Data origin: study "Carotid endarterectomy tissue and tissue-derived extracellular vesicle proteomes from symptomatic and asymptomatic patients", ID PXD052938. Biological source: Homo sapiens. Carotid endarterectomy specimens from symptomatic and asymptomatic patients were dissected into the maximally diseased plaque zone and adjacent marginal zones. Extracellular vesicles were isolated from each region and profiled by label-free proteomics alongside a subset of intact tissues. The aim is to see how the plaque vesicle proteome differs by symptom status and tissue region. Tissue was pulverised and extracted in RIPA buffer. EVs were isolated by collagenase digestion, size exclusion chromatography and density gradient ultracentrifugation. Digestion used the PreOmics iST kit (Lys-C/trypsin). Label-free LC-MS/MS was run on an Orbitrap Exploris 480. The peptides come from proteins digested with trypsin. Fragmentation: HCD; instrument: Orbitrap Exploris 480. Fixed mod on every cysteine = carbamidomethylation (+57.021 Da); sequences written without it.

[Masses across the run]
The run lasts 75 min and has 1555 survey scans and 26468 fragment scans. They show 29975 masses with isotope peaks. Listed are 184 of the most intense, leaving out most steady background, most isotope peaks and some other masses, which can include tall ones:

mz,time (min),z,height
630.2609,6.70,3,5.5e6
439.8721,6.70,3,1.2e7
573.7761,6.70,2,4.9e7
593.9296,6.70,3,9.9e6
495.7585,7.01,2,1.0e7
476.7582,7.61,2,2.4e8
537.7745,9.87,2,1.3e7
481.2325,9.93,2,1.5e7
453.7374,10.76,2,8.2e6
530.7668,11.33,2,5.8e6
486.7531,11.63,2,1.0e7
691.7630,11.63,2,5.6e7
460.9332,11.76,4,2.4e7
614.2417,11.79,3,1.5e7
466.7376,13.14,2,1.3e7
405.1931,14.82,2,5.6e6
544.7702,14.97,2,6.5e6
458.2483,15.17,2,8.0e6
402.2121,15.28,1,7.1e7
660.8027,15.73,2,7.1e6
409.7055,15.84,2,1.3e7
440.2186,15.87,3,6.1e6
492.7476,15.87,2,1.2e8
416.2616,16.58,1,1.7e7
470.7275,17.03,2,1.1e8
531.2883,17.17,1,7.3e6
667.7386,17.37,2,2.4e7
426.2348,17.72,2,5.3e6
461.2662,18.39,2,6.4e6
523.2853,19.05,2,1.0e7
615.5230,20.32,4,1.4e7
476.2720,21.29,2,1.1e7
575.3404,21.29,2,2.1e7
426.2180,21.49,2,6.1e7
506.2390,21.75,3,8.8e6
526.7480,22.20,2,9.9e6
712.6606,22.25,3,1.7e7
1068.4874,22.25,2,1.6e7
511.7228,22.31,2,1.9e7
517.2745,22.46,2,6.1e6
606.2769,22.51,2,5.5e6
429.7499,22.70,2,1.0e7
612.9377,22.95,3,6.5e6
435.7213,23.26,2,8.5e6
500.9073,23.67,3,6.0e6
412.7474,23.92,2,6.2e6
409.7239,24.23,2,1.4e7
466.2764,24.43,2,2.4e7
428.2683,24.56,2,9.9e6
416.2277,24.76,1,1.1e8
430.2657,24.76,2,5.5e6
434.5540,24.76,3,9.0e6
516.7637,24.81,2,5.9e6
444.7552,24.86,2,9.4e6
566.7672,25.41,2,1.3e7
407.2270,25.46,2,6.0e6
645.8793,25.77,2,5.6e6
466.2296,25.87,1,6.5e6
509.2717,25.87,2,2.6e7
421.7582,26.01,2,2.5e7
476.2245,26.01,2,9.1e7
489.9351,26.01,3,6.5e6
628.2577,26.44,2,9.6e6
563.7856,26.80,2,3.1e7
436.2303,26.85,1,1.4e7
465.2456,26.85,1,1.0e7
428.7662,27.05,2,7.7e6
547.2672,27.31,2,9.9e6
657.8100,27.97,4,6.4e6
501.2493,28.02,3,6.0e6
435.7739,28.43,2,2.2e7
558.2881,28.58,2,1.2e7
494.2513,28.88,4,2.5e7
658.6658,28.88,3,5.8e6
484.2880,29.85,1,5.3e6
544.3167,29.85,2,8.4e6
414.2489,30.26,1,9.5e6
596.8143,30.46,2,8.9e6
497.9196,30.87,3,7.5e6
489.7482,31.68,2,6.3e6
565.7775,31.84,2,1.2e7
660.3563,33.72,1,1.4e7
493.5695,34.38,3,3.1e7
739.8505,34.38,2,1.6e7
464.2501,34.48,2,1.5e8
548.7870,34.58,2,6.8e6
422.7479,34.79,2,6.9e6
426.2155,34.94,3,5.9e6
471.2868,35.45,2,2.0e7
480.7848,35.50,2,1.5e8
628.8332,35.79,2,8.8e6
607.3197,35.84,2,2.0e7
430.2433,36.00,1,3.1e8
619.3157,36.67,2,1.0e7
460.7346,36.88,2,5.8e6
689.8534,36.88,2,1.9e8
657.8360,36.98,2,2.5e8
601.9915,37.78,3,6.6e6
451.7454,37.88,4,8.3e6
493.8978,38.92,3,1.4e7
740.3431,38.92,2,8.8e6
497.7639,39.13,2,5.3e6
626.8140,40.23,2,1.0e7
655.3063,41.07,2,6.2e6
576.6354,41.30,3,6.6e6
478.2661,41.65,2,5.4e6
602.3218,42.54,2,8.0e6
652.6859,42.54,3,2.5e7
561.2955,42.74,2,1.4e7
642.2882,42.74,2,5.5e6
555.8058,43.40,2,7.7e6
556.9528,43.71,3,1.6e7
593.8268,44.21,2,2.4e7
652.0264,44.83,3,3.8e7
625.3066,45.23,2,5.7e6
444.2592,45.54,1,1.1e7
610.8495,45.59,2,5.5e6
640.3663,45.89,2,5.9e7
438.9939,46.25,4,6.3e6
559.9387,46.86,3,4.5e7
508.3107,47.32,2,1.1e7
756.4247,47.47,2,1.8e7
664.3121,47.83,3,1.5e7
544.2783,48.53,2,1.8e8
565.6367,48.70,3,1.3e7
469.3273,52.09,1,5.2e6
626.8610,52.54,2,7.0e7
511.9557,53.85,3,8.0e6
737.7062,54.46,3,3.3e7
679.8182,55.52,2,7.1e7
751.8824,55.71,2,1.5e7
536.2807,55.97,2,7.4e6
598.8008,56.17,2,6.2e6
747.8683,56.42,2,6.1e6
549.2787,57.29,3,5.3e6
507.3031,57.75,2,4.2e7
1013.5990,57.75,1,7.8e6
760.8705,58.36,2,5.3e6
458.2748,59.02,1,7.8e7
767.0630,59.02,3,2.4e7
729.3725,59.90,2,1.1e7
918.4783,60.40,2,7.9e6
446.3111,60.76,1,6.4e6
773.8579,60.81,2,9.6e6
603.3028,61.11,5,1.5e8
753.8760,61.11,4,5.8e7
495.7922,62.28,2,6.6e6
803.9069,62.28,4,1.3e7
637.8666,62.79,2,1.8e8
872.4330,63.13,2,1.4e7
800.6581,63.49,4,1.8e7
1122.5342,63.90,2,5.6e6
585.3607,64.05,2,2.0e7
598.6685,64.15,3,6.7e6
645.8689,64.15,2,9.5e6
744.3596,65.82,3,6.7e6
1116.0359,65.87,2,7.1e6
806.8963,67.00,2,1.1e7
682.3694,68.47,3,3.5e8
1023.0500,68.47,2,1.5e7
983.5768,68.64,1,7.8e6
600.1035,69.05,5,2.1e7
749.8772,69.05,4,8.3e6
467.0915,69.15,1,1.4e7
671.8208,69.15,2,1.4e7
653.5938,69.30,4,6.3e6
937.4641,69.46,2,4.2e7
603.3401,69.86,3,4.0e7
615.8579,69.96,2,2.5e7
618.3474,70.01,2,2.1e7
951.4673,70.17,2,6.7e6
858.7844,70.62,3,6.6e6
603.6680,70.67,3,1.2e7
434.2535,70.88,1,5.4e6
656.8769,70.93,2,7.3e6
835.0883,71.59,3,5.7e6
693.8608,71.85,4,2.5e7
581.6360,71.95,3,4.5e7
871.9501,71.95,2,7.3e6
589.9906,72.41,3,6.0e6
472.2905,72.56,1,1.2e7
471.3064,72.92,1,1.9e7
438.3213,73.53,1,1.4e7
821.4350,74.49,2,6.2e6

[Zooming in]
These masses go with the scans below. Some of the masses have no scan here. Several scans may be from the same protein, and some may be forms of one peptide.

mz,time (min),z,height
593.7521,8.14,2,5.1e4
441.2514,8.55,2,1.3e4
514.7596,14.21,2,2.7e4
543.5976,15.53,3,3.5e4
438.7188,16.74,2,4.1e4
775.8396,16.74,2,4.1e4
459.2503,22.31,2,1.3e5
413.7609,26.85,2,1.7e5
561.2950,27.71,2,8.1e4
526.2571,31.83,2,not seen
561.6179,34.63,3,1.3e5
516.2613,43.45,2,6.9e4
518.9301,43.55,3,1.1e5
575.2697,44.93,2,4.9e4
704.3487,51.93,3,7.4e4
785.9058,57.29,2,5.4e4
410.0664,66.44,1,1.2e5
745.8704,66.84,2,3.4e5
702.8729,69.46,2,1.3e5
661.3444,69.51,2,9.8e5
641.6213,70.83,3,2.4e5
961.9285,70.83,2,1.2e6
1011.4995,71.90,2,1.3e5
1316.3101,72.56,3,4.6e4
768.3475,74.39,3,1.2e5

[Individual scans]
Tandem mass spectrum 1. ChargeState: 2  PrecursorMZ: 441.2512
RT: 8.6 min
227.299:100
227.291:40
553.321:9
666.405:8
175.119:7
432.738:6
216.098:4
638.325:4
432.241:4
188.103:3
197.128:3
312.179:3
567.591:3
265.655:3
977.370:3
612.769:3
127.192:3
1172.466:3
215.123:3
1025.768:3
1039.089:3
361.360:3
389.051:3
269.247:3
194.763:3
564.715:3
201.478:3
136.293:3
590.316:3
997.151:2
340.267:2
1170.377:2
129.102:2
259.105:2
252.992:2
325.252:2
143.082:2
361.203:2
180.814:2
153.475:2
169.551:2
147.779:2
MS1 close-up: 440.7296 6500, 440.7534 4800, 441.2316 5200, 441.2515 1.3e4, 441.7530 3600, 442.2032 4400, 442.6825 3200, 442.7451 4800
Peak annotations: 175.119 = y1, 188.103 = a2, 216.098 = b2, 312.179 = y2, 432.241 = precursor-H2O++, 432.738 = precursor-NH3++, 553.321 = y4, 666.405 = y5
Proposed peptide: NTLQLHR
Confidence: 35%

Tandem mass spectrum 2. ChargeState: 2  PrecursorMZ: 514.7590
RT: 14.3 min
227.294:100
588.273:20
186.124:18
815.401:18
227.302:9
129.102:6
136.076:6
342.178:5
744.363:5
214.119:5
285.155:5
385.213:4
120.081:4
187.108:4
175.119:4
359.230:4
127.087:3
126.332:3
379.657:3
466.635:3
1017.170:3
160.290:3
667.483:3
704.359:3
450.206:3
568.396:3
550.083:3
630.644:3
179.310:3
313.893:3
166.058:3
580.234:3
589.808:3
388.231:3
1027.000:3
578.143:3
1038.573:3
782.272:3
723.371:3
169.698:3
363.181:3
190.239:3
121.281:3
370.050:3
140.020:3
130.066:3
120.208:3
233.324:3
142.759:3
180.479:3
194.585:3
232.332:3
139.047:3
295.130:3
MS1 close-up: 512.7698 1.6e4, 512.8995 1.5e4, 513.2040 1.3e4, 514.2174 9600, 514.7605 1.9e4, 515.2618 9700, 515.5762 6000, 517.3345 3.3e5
Peak annotations: 175.119 = y1, 186.124 = a2, 214.119 = b2, 285.155 = b3, 342.178 = b4, 588.273 = y6, 744.363 = y8, 815.401 = y9
Proposed peptide: NVAGVPGDSGR
Confidence: 99%

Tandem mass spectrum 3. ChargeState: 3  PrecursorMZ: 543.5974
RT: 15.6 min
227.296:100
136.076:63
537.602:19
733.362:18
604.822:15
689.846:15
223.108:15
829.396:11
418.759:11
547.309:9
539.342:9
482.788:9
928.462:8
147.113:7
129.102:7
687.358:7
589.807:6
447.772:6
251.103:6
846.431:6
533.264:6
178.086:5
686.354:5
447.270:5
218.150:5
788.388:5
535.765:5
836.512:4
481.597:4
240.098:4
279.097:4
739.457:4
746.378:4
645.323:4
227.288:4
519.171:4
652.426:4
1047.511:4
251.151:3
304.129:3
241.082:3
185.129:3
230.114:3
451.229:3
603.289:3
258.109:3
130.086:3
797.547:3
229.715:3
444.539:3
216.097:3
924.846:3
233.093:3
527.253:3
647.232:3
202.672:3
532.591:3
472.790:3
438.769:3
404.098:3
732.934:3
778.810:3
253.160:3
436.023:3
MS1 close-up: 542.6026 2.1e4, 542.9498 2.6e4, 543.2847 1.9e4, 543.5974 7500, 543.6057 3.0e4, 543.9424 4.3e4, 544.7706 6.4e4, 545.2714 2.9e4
Peak annotations: 129.102 = y1-H2O, 130.086 = y1-NH3, 136.076 = imm Y, 147.113 = y1, 218.150 = y2, 223.108 = a2, 233.093 = b2-H2O, 251.103 = b2, 304.129 = b3-H2O, 451.229 = AELH internal, 533.264 = y9++, 589.807 = y10++, 603.289 = y5-H2O, 645.323 = y11-H2O++, 689.846 = y12++, 733.362 = y13++, 829.396 = y7, 928.462 = y8, 1047.511 = y9-H2O
Proposed peptide: YSAELHVAHW(ox)NSAK
Confidence: 70%

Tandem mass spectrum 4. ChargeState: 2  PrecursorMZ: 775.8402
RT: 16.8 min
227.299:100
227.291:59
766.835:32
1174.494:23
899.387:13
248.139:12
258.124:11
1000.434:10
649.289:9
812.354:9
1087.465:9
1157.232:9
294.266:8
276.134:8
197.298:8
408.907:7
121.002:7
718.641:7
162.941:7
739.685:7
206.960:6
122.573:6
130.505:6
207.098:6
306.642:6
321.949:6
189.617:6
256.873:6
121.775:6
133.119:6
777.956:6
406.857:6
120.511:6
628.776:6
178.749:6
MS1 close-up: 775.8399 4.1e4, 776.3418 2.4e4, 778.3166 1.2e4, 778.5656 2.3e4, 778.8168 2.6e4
Peak annotations: 207.098 = y2, 248.139 = a2, 258.124 = b2-H2O, 276.134 = b2, 649.289 = y6, 766.835 = precursor-H2O++, 812.354 = y7, 899.387 = y8, 1000.434 = y9, 1087.465 = y10, 1174.494 = y11
Proposed peptide: QFTSSTSYNRGDST
Confidence: 99%

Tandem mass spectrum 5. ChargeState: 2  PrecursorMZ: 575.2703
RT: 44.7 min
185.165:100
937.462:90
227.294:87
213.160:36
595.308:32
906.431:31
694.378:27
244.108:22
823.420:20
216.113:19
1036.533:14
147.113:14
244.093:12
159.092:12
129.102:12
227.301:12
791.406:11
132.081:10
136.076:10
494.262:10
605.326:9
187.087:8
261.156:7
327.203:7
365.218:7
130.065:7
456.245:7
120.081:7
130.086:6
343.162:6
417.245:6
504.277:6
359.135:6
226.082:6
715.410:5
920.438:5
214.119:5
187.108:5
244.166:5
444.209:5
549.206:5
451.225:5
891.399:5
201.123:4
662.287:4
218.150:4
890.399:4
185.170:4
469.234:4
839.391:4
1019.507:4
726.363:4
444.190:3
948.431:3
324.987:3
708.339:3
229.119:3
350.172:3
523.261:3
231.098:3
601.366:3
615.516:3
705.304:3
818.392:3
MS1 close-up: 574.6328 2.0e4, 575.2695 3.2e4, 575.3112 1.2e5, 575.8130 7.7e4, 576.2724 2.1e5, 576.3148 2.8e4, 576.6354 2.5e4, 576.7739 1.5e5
Peak annotations: 129.102 = y1-H2O, 130.086 = y1-NH3, 147.113 = y1, 159.092 = imm W, 216.113 = a2, 244.108 = b2, 261.156 = y2, 359.135 = b3, 417.245 = y4, 504.277 = y5, 605.326 = y6, 791.406 = y7, 906.431 = y8
Proposed peptide: GWDWTSGVNK
Confidence: 99%

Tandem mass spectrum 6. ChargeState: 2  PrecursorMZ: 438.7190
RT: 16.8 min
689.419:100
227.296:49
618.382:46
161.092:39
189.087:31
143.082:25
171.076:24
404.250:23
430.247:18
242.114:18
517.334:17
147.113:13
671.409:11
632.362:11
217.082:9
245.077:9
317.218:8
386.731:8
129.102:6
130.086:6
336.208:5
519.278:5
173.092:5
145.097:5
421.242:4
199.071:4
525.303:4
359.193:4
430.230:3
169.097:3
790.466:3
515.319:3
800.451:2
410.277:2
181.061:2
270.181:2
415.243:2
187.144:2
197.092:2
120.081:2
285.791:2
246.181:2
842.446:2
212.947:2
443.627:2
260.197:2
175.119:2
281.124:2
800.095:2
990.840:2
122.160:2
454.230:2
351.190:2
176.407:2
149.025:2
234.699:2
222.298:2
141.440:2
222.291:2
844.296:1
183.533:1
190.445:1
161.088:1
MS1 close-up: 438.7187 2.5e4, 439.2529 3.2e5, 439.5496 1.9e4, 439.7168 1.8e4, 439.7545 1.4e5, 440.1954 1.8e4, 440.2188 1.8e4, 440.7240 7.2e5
Peak annotations: 129.102 = y1-H2O, 130.086 = y1-NH3, 147.113 = y1, 217.082 = a2, 245.077 = b2, 246.181 = y2, 317.218 = y3, 404.250 = y4, 519.278 = y5, 632.362 = y6
Proposed peptide: DEIDSAVK
Confidence: 90%

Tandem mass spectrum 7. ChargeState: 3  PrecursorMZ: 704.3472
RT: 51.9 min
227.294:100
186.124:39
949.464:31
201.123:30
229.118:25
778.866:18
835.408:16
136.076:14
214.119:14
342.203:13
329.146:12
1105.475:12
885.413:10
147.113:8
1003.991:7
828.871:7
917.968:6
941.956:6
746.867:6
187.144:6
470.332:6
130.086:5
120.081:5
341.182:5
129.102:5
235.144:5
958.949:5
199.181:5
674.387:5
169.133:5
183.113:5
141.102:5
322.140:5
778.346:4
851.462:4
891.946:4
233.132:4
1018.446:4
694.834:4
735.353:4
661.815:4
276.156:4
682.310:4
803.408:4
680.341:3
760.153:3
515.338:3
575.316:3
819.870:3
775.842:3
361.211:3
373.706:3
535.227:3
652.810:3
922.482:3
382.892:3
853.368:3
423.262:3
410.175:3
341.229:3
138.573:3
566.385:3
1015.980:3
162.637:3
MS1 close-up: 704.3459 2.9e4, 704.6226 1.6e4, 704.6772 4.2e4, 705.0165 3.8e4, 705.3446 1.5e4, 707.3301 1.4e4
Peak annotations: 129.102 = y1-H2O, 130.086 = y1-NH3, 147.113 = y1, 186.124 = a2, 187.144 = y3++, 214.119 = b2, 329.146 = b3, 342.203 = DLL internal, 470.332 = y4, 735.353 = y12++, 746.867 = y13-CH4SO++, 778.866 = y13++, 803.408 = y14-CH4SO++, 835.408 = y14++, 851.462 = y7, 891.946 = y15++, 949.464 = y16++
Proposed peptide: NVDLLSDM(ox)VQEHDEPILK
Confidence: 40%

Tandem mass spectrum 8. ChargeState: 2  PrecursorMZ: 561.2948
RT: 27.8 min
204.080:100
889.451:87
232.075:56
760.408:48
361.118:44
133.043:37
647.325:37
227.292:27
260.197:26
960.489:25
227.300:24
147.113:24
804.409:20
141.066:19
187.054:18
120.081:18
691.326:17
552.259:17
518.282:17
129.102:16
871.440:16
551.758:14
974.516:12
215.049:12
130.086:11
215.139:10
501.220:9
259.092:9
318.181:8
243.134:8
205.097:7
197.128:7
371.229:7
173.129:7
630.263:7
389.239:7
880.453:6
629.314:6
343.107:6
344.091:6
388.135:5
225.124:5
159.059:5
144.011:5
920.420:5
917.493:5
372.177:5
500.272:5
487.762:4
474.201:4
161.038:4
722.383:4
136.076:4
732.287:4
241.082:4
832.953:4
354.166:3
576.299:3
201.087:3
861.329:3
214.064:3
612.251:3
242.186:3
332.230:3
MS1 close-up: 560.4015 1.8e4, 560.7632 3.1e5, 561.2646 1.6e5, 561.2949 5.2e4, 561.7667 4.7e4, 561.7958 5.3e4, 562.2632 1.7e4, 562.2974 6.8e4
Peak annotations: 120.081 = imm F, 129.102 = y1-H2O, 130.086 = y1-NH3, 147.113 = y1, 205.097 = b2, 318.181 = b3, 332.230 = y3, 487.762 = y9++, 576.299 = y5, 691.326 = y6, 804.409 = y7, 917.493 = y8, 974.516 = y9
Proposed peptide: FGLLDEDGKK
Confidence: 90%
Likely co-fragmented peptide: CAELEEELK (2+), giving 232.075 = b2, 260.197 = y2, 361.118 = b3, 389.239 = y3, 474.201 = b4, 518.282 = y4, 647.325 = y5, 732.287 = b6, 760.408 = y6, 861.329 = b7, 889.451 = y7, 960.489 = y8

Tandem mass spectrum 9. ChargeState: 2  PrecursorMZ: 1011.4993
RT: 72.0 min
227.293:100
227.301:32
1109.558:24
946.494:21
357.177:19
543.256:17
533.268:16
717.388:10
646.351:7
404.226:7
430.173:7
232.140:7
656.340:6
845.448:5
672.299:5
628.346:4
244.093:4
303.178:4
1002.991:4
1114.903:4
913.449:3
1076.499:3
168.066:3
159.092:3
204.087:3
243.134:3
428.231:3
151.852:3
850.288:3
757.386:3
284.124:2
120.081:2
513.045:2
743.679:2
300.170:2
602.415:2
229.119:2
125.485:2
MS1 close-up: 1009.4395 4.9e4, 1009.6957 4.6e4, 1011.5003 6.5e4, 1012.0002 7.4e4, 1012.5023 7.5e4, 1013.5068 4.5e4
Peak annotations: 159.092 = imm W, 229.119 = b2, 232.140 = y2, 243.134 = LE internal, 244.093 = DQ internal, 300.170 = WL internal, 303.178 = y3, 357.177 = b3, 404.226 = y4, 428.231 = QWL internal, 430.173 = DQW internal, 533.268 = y5, 543.256 = b4, 628.346 = y6-H2O, 646.351 = y6, 656.340 = b5, 717.388 = y7, 845.448 = y8, 913.449 = b7, 946.494 = y9, 1002.991 = precursor-NH3++, 1076.499 = b8, 1109.558 = y10
Proposed peptide: IDQWLEQYTQAIETAGR
Confidence: 99%

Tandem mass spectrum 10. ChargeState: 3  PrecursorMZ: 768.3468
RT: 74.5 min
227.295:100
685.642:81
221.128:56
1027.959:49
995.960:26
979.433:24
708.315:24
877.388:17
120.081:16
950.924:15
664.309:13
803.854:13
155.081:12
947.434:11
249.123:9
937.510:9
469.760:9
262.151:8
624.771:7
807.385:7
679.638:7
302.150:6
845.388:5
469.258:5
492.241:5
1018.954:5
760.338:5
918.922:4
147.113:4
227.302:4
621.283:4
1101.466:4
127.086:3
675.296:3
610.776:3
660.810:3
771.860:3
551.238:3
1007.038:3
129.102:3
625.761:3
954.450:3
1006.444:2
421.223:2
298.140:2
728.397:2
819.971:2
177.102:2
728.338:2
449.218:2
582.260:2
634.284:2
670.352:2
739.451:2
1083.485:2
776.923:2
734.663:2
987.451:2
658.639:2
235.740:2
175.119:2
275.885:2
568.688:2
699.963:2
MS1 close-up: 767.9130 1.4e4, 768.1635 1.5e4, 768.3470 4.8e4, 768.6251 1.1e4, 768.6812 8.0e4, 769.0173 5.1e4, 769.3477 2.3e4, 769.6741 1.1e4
Peak annotations: 120.081 = imm F, 127.086 = PG-CO internal, 155.081 = PG internal, 175.119 = y1, 221.128 = a2, 249.123 = b2, 262.151 = y2, 302.150 = FPG internal, 449.218 = FPGF internal, 492.241 = y4, 621.283 = y5, 685.642 = y18+++, 708.315 = y6, 728.338 = y13-CH4SO++, 734.663 = y19+++, 760.338 = y13++, 771.860 = y14-CH4SO++, 803.854 = y14++, 807.385 = y7, 845.388 = y15-CH4SO++, 877.388 = y15++, 918.922 = y16-CH4SO++, 947.434 = y17-CH4SO++, 950.924 = y16++, 954.450 = y8, 979.433 = y17++, 995.960 = y18-CH4SO++, 1018.954 = y18-H2O++, 1027.959 = y18++
Proposed peptide: TFPGFFSPM(ox)LGEFVSETESR, carrying a sodium ion in place of a proton (+21.982 Da) at an undetermined site
Confidence: 85%
Next best: TFPGFFSP(ox)MLGEFVSETESR with a sodium ion in place of a proton (+21.982 Da) (unlocalised) (prob. 5%)
Same sequence; the site is what is uncertain.

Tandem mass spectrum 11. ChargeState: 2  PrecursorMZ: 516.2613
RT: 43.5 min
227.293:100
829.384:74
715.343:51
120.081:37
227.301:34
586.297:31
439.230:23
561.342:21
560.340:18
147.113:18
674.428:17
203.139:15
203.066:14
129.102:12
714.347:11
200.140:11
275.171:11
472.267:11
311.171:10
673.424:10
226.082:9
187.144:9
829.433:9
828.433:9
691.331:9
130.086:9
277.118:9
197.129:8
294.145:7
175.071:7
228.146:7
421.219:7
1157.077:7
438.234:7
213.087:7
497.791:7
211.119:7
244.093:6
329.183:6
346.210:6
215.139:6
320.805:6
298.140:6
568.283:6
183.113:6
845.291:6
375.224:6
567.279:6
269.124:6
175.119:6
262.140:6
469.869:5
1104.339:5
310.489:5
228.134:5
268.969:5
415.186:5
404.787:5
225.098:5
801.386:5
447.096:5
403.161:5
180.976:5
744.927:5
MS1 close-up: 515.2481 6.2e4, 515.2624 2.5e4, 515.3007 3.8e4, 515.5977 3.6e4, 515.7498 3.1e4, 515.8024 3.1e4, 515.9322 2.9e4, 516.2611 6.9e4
Peak annotations: 120.081 = imm F, 203.139 = y2, 225.098 = b2, 421.219 = b4-H2O, 439.230 = b4, 568.283 = b5-H2O, 586.297 = b5, 715.343 = b6, 801.386 = a7, 829.384 = b7
Proposed peptide: HSTIFENLA
Confidence: 98%

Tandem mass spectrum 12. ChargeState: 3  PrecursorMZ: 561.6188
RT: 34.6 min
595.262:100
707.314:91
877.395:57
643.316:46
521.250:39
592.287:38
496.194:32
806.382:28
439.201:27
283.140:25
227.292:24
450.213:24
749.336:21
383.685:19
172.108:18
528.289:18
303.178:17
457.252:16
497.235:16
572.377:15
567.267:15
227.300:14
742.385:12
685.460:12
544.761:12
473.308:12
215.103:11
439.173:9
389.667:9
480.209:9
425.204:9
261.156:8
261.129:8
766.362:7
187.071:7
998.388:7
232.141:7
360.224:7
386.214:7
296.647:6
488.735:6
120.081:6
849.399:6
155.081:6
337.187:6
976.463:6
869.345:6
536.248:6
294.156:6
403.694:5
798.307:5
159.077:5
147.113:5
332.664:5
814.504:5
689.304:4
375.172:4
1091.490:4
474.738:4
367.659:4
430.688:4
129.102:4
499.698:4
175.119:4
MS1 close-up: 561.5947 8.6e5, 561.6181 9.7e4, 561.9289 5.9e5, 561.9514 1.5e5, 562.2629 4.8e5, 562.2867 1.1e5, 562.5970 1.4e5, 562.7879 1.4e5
Peak annotations: 129.102 = y1-H2O, 147.113 = y1, 261.156 = y3, 360.224 = y4, 473.308 = y5, 499.698 = b9++, 536.248 = b5, 572.377 = y6, 685.460 = y7, 798.307 = b7, 814.504 = y8, 869.345 = b8, 998.388 = b9
Proposed peptide: TPHAEDM(ox)AELVIVGGK
Confidence: 90%
Likely co-fragmented peptide: DWHGVPGQVDAAM(ox)AGR (3+), giving 175.119 = y1, 232.141 = y2, 303.178 = y3, 439.173 = b3, 450.213 = y4, 496.194 = b4, 521.250 = y5, 592.287 = y6, 595.262 = b5, 707.314 = y7, 749.336 = b7, 806.382 = y8, 877.395 = b8, 976.463 = b9, 1091.490 = b10

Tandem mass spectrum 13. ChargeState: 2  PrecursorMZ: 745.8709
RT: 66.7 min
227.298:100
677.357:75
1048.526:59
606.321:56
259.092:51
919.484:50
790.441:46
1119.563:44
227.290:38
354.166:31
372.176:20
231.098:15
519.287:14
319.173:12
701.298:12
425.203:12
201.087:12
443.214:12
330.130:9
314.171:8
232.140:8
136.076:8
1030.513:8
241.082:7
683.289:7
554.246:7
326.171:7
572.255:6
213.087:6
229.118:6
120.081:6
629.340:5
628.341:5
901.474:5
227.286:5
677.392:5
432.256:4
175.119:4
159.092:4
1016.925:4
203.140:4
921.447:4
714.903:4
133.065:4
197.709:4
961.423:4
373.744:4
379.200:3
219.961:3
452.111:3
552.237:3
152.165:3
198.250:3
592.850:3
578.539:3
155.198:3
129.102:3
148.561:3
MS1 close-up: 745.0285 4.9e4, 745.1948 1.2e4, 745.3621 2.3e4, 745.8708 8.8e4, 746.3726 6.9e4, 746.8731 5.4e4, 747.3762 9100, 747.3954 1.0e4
Peak annotations: 175.119 = y1, 201.087 = AE internal, 231.098 = a2, 232.140 = y2, 241.082 = b2-H2O, 259.092 = b2, 314.171 = ELA internal, 319.173 = y3, 330.130 = AEE internal, 354.166 = b3-H2O, 372.176 = b3, 425.203 = b4-H2O, 432.256 = y4, 443.214 = b4, 519.287 = y5, 554.246 = b5-H2O, 572.255 = b5, 606.321 = y6, 677.357 = y7, 683.289 = b6-H2O, 701.298 = b6, 790.441 = y8, 901.474 = y9-H2O, 919.484 = y9, 1030.513 = y10-H2O, 1048.526 = y10, 1119.563 = y11
Proposed peptide: EELAEELASSLSGR
Confidence: 99%

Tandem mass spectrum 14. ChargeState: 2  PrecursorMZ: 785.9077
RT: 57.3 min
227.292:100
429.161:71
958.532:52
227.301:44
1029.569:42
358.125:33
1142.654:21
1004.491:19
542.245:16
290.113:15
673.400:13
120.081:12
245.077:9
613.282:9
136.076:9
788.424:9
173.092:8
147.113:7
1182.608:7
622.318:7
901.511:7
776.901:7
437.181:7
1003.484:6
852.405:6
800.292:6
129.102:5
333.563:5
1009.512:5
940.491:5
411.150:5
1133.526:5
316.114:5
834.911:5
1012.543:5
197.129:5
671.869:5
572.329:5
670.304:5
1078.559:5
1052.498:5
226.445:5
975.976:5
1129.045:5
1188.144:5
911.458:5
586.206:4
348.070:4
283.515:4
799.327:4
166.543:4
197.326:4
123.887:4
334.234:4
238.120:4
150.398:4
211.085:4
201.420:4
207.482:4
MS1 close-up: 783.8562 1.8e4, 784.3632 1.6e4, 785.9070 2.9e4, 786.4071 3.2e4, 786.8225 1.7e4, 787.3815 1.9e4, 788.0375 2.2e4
Peak annotations: 129.102 = y1-H2O, 147.113 = y1, 245.077 = DE internal, 316.114 = DEA internal, 358.125 = b3, 411.150 = b4-H2O, 429.161 = b4, 542.245 = b5, 613.282 = b6, 670.304 = b7, 671.869 = y13++, 673.400 = y6, 776.901 = precursor-H2O++, 788.424 = y7, 901.511 = y8, 958.532 = y9, 1012.543 = y10-NH3, 1029.569 = y10, 1142.654 = y11
Proposed peptide: (ac)-ADEALAGLDEGALRK
Confidence: 99%

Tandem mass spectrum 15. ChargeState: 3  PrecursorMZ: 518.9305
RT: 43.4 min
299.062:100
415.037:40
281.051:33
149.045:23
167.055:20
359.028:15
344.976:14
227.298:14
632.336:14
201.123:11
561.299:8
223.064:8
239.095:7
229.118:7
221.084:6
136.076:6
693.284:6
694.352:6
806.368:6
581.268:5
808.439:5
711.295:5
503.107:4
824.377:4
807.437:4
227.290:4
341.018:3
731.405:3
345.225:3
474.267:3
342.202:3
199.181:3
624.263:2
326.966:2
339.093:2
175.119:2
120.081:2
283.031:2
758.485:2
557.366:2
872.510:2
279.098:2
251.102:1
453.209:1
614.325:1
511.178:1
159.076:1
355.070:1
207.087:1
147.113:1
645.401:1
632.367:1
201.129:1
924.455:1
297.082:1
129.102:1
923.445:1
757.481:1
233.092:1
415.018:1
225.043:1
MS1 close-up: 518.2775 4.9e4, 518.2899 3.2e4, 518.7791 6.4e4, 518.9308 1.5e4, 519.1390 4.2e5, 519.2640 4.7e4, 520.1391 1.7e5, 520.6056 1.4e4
Peak annotations: 175.119 = y1, 345.225 = y3, 474.267 = y4, 511.178 = b4, 561.299 = y5, 614.325 = y6-H2O, 624.263 = b5, 632.336 = y6, 693.284 = b6-H2O, 711.295 = b6, 731.405 = y7, 806.368 = b7-H2O, 824.377 = b7, 923.445 = b8, 924.455 = b8 M+1
Proposed peptide: DHEELSLVASEAVR
Confidence: 90%

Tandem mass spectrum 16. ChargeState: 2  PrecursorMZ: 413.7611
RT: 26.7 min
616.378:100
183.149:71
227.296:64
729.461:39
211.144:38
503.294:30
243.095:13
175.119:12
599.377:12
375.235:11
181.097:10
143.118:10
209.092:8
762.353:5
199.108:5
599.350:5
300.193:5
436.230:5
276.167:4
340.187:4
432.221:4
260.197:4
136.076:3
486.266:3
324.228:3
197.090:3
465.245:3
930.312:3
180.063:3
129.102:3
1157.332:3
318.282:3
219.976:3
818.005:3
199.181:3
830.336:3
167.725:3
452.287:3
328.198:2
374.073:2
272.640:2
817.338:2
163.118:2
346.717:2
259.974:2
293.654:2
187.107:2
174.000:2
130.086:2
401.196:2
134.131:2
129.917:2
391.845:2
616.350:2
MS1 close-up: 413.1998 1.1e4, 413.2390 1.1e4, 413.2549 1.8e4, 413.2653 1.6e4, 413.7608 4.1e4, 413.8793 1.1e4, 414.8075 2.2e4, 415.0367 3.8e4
Peak annotations: 175.119 = y1, 183.149 = a2, 211.144 = b2, 276.167 = y2, 324.228 = b3, 375.235 = y3, 452.287 = b4, 486.266 = y4-NH3, 503.294 = y4, 599.350 = y5-NH3, 616.378 = y5, 729.461 = y6
Proposed peptide: PLLQVTR
Confidence: 99%

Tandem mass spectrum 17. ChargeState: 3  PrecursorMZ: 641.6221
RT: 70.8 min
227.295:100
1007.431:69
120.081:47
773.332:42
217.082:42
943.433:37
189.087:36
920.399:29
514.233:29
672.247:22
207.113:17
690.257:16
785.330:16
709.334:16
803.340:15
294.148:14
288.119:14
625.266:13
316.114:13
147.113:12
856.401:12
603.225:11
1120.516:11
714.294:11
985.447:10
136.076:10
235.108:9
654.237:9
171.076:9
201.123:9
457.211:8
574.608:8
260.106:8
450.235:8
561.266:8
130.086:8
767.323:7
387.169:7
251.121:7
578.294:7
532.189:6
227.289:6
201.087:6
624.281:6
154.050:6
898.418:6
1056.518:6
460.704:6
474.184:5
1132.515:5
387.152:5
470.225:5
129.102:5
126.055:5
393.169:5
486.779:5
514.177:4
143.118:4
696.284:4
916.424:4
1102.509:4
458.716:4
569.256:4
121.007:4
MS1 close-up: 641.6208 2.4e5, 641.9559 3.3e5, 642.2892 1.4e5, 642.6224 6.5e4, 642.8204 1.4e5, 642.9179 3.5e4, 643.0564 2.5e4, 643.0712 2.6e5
Peak annotations: 120.081 = imm F, 129.102 = y1-H2O, 130.086 = y1-NH3, 136.076 = imm Y, 147.113 = y1, 189.087 = a2, 201.087 = EA internal, 201.123 = SL internal, 207.113 = SF-CO internal, 217.082 = b2, 235.108 = SF internal, 260.106 = MQ internal, 288.119 = b3, 294.148 = y2, 316.114 = AED internal, 387.152 = AEDA internal, 387.169 = y6++, 450.235 = y4-CH4SO, 457.211 = y3, 460.704 = y7++, 514.177 = b5-H2O, 514.233 = y4, 532.189 = b5, 578.294 = y5-CH4SO, 603.225 = b6, 625.266 = y5-NH3, 672.247 = b7-H2O, 690.257 = b7, 709.334 = y6-CH4SO, 773.332 = y6, 785.330 = b8-H2O, 803.340 = b8, 856.401 = y7-CH4SO, 898.418 = b9-H2O, 916.424 = b9, 920.399 = y7, 943.433 = y8-CH4SO, 985.447 = b10-H2O, 1007.431 = y8, 1056.518 = y9-CH4SO, 1102.509 = y9-H2O, 1120.516 = y9, 1132.515 = b11-H2O
Proposed peptide: SEAEDASLLSFMQGYM(ox)K
Confidence: 99%

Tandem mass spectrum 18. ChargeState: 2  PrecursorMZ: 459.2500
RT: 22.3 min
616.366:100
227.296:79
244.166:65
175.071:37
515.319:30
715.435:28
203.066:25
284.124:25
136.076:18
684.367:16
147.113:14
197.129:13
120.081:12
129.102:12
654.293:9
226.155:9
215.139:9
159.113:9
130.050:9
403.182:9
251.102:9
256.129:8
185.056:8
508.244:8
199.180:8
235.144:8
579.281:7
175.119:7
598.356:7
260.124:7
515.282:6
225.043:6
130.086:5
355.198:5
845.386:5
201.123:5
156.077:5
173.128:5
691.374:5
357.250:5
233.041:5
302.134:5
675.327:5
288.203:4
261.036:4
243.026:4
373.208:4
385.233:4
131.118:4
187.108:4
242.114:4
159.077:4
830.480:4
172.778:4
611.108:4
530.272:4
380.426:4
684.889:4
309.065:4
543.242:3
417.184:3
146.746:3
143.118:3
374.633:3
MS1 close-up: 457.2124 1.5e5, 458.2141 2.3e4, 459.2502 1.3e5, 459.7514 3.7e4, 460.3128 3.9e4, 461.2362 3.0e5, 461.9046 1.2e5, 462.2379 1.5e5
Peak annotations: 129.102 = y1-H2O, 130.086 = y1-NH3, 147.113 = y1, 159.077 = TG internal, 159.113 = SV-CO internal, 173.128 = VT-CO internal, 175.071 = a2, 185.056 = b2-H2O, 187.108 = SV internal, 197.129 = TL-H2O internal, 201.123 = VT internal, 203.066 = b2, 215.139 = TL internal, 226.155 = y2-H2O, 242.114 = TGT-H2O internal, 244.166 = y2, 260.124 = TGT internal, 284.124 = b3-H2O, 302.134 = b3, 357.250 = y3, 373.208 = TGTL internal, 403.182 = b4, 515.319 = y5, 543.242 = b6-H2O, 598.356 = y6-H2O, 616.366 = y6, 715.435 = y7
Proposed peptide: DSVTGTLPK
Confidence: 99%

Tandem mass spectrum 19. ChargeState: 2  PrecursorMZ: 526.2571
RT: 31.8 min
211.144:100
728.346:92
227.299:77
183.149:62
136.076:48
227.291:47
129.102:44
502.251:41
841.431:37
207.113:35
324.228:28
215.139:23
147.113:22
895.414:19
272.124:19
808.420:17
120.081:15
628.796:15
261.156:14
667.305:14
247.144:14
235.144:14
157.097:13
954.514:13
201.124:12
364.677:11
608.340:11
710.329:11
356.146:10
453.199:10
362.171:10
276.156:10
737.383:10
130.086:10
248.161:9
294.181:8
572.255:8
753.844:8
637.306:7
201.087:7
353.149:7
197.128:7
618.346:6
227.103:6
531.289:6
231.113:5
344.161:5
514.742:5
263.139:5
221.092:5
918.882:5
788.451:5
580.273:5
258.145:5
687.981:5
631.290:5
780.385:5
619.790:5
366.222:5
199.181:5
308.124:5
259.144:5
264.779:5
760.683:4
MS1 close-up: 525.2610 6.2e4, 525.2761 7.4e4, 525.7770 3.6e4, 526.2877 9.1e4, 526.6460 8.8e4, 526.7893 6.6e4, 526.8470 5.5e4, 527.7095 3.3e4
Peak annotations: 120.081 = imm F, 129.102 = a2, 130.086 = y1-NH3, 147.113 = y1, 157.097 = b2, 272.124 = b3, 294.181 = y2, 580.273 = y5, 667.305 = y6, 780.385 = y7, 895.414 = y8
Proposed peptide: GVDLSGNDFK
Confidence: 99%

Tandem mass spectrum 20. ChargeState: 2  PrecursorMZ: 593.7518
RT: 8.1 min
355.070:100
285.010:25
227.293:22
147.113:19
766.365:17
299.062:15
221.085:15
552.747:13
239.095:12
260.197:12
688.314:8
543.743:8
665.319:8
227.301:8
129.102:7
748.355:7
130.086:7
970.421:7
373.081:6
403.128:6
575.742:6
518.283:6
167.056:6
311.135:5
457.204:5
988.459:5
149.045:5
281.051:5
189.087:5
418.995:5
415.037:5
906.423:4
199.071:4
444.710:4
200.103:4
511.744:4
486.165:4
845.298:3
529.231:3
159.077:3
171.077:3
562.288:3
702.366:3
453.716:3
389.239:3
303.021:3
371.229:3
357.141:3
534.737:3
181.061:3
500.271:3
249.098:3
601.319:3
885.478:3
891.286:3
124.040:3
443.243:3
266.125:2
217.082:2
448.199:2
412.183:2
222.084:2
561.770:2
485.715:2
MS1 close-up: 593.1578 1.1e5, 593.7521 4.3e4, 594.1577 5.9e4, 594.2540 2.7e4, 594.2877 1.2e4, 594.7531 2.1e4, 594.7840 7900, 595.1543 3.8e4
Peak annotations: 129.102 = y1-H2O, 130.086 = y1-NH3, 147.113 = y1, 189.087 = a2, 199.071 = b2-H2O, 217.082 = b2, 260.197 = y2, 357.141 = b4-CH4SO, 371.229 = y3-H2O, 389.239 = y3, 403.128 = b4-H2O, 448.199 = y7-H2O++, 453.716 = y8-CH4SO++, 457.204 = y7++, 485.715 = y8++, 500.271 = y4-H2O, 518.283 = y4, 529.231 = y9++, 601.319 = y5-CH4SO, 665.319 = y5, 702.366 = y6-CH4SO, 748.355 = y6-H2O, 766.365 = y6, 906.423 = y8-CH4SO, 970.421 = y8
Proposed peptide: ESGM(ox)TM(ox)EELK
Confidence: 99%

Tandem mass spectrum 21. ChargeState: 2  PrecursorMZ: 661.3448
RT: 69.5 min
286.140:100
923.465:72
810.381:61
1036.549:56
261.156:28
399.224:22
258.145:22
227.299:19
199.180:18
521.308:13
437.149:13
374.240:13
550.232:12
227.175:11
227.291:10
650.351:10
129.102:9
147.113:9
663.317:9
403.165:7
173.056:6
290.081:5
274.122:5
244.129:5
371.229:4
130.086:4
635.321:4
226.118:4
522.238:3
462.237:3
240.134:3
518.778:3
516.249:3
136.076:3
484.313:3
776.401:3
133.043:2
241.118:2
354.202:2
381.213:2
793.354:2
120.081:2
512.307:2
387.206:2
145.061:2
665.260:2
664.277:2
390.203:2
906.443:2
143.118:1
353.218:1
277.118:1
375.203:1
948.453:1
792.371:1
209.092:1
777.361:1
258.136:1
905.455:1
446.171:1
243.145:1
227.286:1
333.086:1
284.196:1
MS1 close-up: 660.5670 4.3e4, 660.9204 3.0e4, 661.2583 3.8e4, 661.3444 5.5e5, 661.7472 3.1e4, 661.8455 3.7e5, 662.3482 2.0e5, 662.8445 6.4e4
Peak annotations: 120.081 = imm F, 129.102 = y1-H2O, 130.086 = y1-NH3, 133.043 = imm C(cam), 145.061 = a2, 147.113 = y1, 173.056 = b2, 199.180 = II-CO internal, 227.175 = II internal, 243.145 = y2-H2O, 244.129 = y2-NH3, 258.145 = a3, 261.156 = y2, 274.122 = LC internal, 277.118 = EF internal, 284.196 = GII internal, 286.140 = b3, 290.081 = CE internal, 371.229 = a4, 374.240 = y3, 375.203 = FIN internal, 381.213 = b4-H2O, 387.206 = ILC internal, 390.203 = EFI internal, 399.224 = b4, 403.165 = LCE internal, 437.149 = CEF internal, 462.237 = y7++, 484.313 = a5, 512.307 = b5, 516.249 = ILCE internal, 518.778 = y8++, 521.308 = y4, 550.232 = LCEF internal, 650.351 = y5, 792.371 = y6-H2O, 793.354 = y6-NH3, 810.381 = y6, 905.455 = y7-H2O, 906.443 = y7-NH3, 923.465 = y7, 948.453 = b8, 1036.549 = y8
Proposed peptide: DGIILCEFINK
Confidence: 99%

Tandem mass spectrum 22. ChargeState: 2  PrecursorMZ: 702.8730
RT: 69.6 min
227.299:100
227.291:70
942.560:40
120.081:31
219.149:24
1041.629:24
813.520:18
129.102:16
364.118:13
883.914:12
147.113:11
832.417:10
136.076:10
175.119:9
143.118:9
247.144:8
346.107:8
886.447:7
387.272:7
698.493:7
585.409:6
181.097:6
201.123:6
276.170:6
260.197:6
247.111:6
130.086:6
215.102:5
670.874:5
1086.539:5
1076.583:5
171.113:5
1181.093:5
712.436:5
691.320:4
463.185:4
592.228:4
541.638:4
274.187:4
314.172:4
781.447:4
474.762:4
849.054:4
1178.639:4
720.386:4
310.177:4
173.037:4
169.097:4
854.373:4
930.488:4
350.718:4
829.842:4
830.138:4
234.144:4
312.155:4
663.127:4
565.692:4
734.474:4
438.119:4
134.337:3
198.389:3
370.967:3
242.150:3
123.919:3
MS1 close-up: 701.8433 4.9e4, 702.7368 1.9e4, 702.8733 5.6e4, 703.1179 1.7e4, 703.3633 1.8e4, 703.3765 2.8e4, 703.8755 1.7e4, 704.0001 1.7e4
Peak annotations: 175.119 = y1, 274.187 = y2, 346.107 = b3-H2O, 364.118 = b3, 387.272 = y3, 463.185 = b4, 585.409 = y5, 592.228 = b5, 670.874 = precursor-CH4SO++, 698.493 = y6, 813.520 = y7, 942.560 = y8, 1041.629 = y9
Proposed peptide: DTM(ox)VEDLVVLVR
Confidence: 99%

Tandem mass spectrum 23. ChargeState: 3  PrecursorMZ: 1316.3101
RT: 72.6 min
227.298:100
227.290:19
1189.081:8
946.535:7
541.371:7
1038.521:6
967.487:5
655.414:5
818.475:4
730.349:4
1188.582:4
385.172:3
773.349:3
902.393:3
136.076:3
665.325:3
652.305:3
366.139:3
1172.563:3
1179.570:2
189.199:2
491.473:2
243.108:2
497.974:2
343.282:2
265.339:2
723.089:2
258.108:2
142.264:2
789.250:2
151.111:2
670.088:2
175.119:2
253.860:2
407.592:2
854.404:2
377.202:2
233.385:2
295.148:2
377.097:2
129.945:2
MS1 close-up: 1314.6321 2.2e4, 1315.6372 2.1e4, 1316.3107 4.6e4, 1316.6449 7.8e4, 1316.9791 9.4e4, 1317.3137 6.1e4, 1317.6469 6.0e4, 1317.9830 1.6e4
Peak annotations: 136.076 = imm Y, 385.172 = PTAD internal, 541.371 = y5, 652.305 = b7, 655.414 = y6, 665.325 = b13++, 818.475 = y7, 854.404 = b9, 946.535 = y8, 967.487 = b10, 1038.521 = b11, 1172.563 = b22++, 1179.570 = y21-H2O++, 1188.582 = y21++, 1189.081 = y21++ M+1
Proposed peptide: GGASEHITTLAYQELPTADLM(ox)QEWGDAVQYNPAIIK
Confidence: 90%

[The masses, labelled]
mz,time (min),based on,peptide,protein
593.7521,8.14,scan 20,ESGM(ox)TM(ox)EELK,C4BPB
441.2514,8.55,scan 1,NTLQLHR (only a guess),"RPL15, if the peptide is right"
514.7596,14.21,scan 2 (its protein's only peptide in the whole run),NVAGVPGDSGR,HK3 (rests on one peptide)
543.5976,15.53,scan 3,YSAELHVAHW(ox)NSAK (uncertain),"CA1, if the peptide is right"
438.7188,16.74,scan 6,DEIDSAVK,WARS1
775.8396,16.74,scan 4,QFTSSTSYNRGDST,FGA
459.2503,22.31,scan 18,DSVTGTLPK,KLKB1
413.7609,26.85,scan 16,PLLQVTR,MYH11 (or a close relative)
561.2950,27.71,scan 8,FGLLDEDGKK,C4B (or a close relative)
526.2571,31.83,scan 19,GVDLSGNDFK,FLII
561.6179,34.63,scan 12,TPHAEDM(ox)AELVIVGGK,CDH13
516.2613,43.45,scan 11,HSTIFENLA,TF
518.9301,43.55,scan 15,DHEELSLVASEAVR,CPB2
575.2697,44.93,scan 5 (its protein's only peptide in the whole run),GWDWTSGVNK,FOLR2 (rests on one peptide)
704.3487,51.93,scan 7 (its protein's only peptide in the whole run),NVDLLSDM(ox)VQEHDEPILK (only a guess),"NAP1L1, if the peptide is right (rests on one peptide)"
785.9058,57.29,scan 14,(ac)-ADEALAGLDEGALRK,SMTN
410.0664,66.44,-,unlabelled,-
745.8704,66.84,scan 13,EELAEELASSLSGR,MYH11
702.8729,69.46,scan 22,DTM(ox)VEDLVVLVR,C8B
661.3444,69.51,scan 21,DGIILCEFINK,CNN1
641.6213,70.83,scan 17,SEAEDASLLSFMQGYM(ox)K,APOC3
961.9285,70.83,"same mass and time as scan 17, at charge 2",SEAEDASLLSFMQGYM(ox)K,APOC3
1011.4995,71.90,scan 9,IDQWLEQYTQAIETAGR,LSP1
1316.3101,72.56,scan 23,GGASEHITTLAYQELPTADLM(ox)QEWGDAVQYNPAIIK,C8B
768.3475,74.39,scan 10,TFPGFFSPM(ox)LGEFVSETESR with a sodium ion in place of a proton (+21.982 Da); the site is not settled (site uncertain),FGA

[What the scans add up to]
- Scans 4 and 10: 2 peptides of Fibrinogen alpha chain (FGA, P02671). These scans cover residues 528-547 and 582-595 of its 866 residues.
- Scans 13 and 16: 2 peptides of Myosin-11 (MYH11, P35749). These scans cover residues 843-849 and 1711-1724 of its 1972 residues. 1 of the peptides could also come from a close relative.
- Scans 22 and 23: 2 peptides of Complement component C8 beta chain (C8B, P07358). These scans cover residues 417-464 of its 591 residues.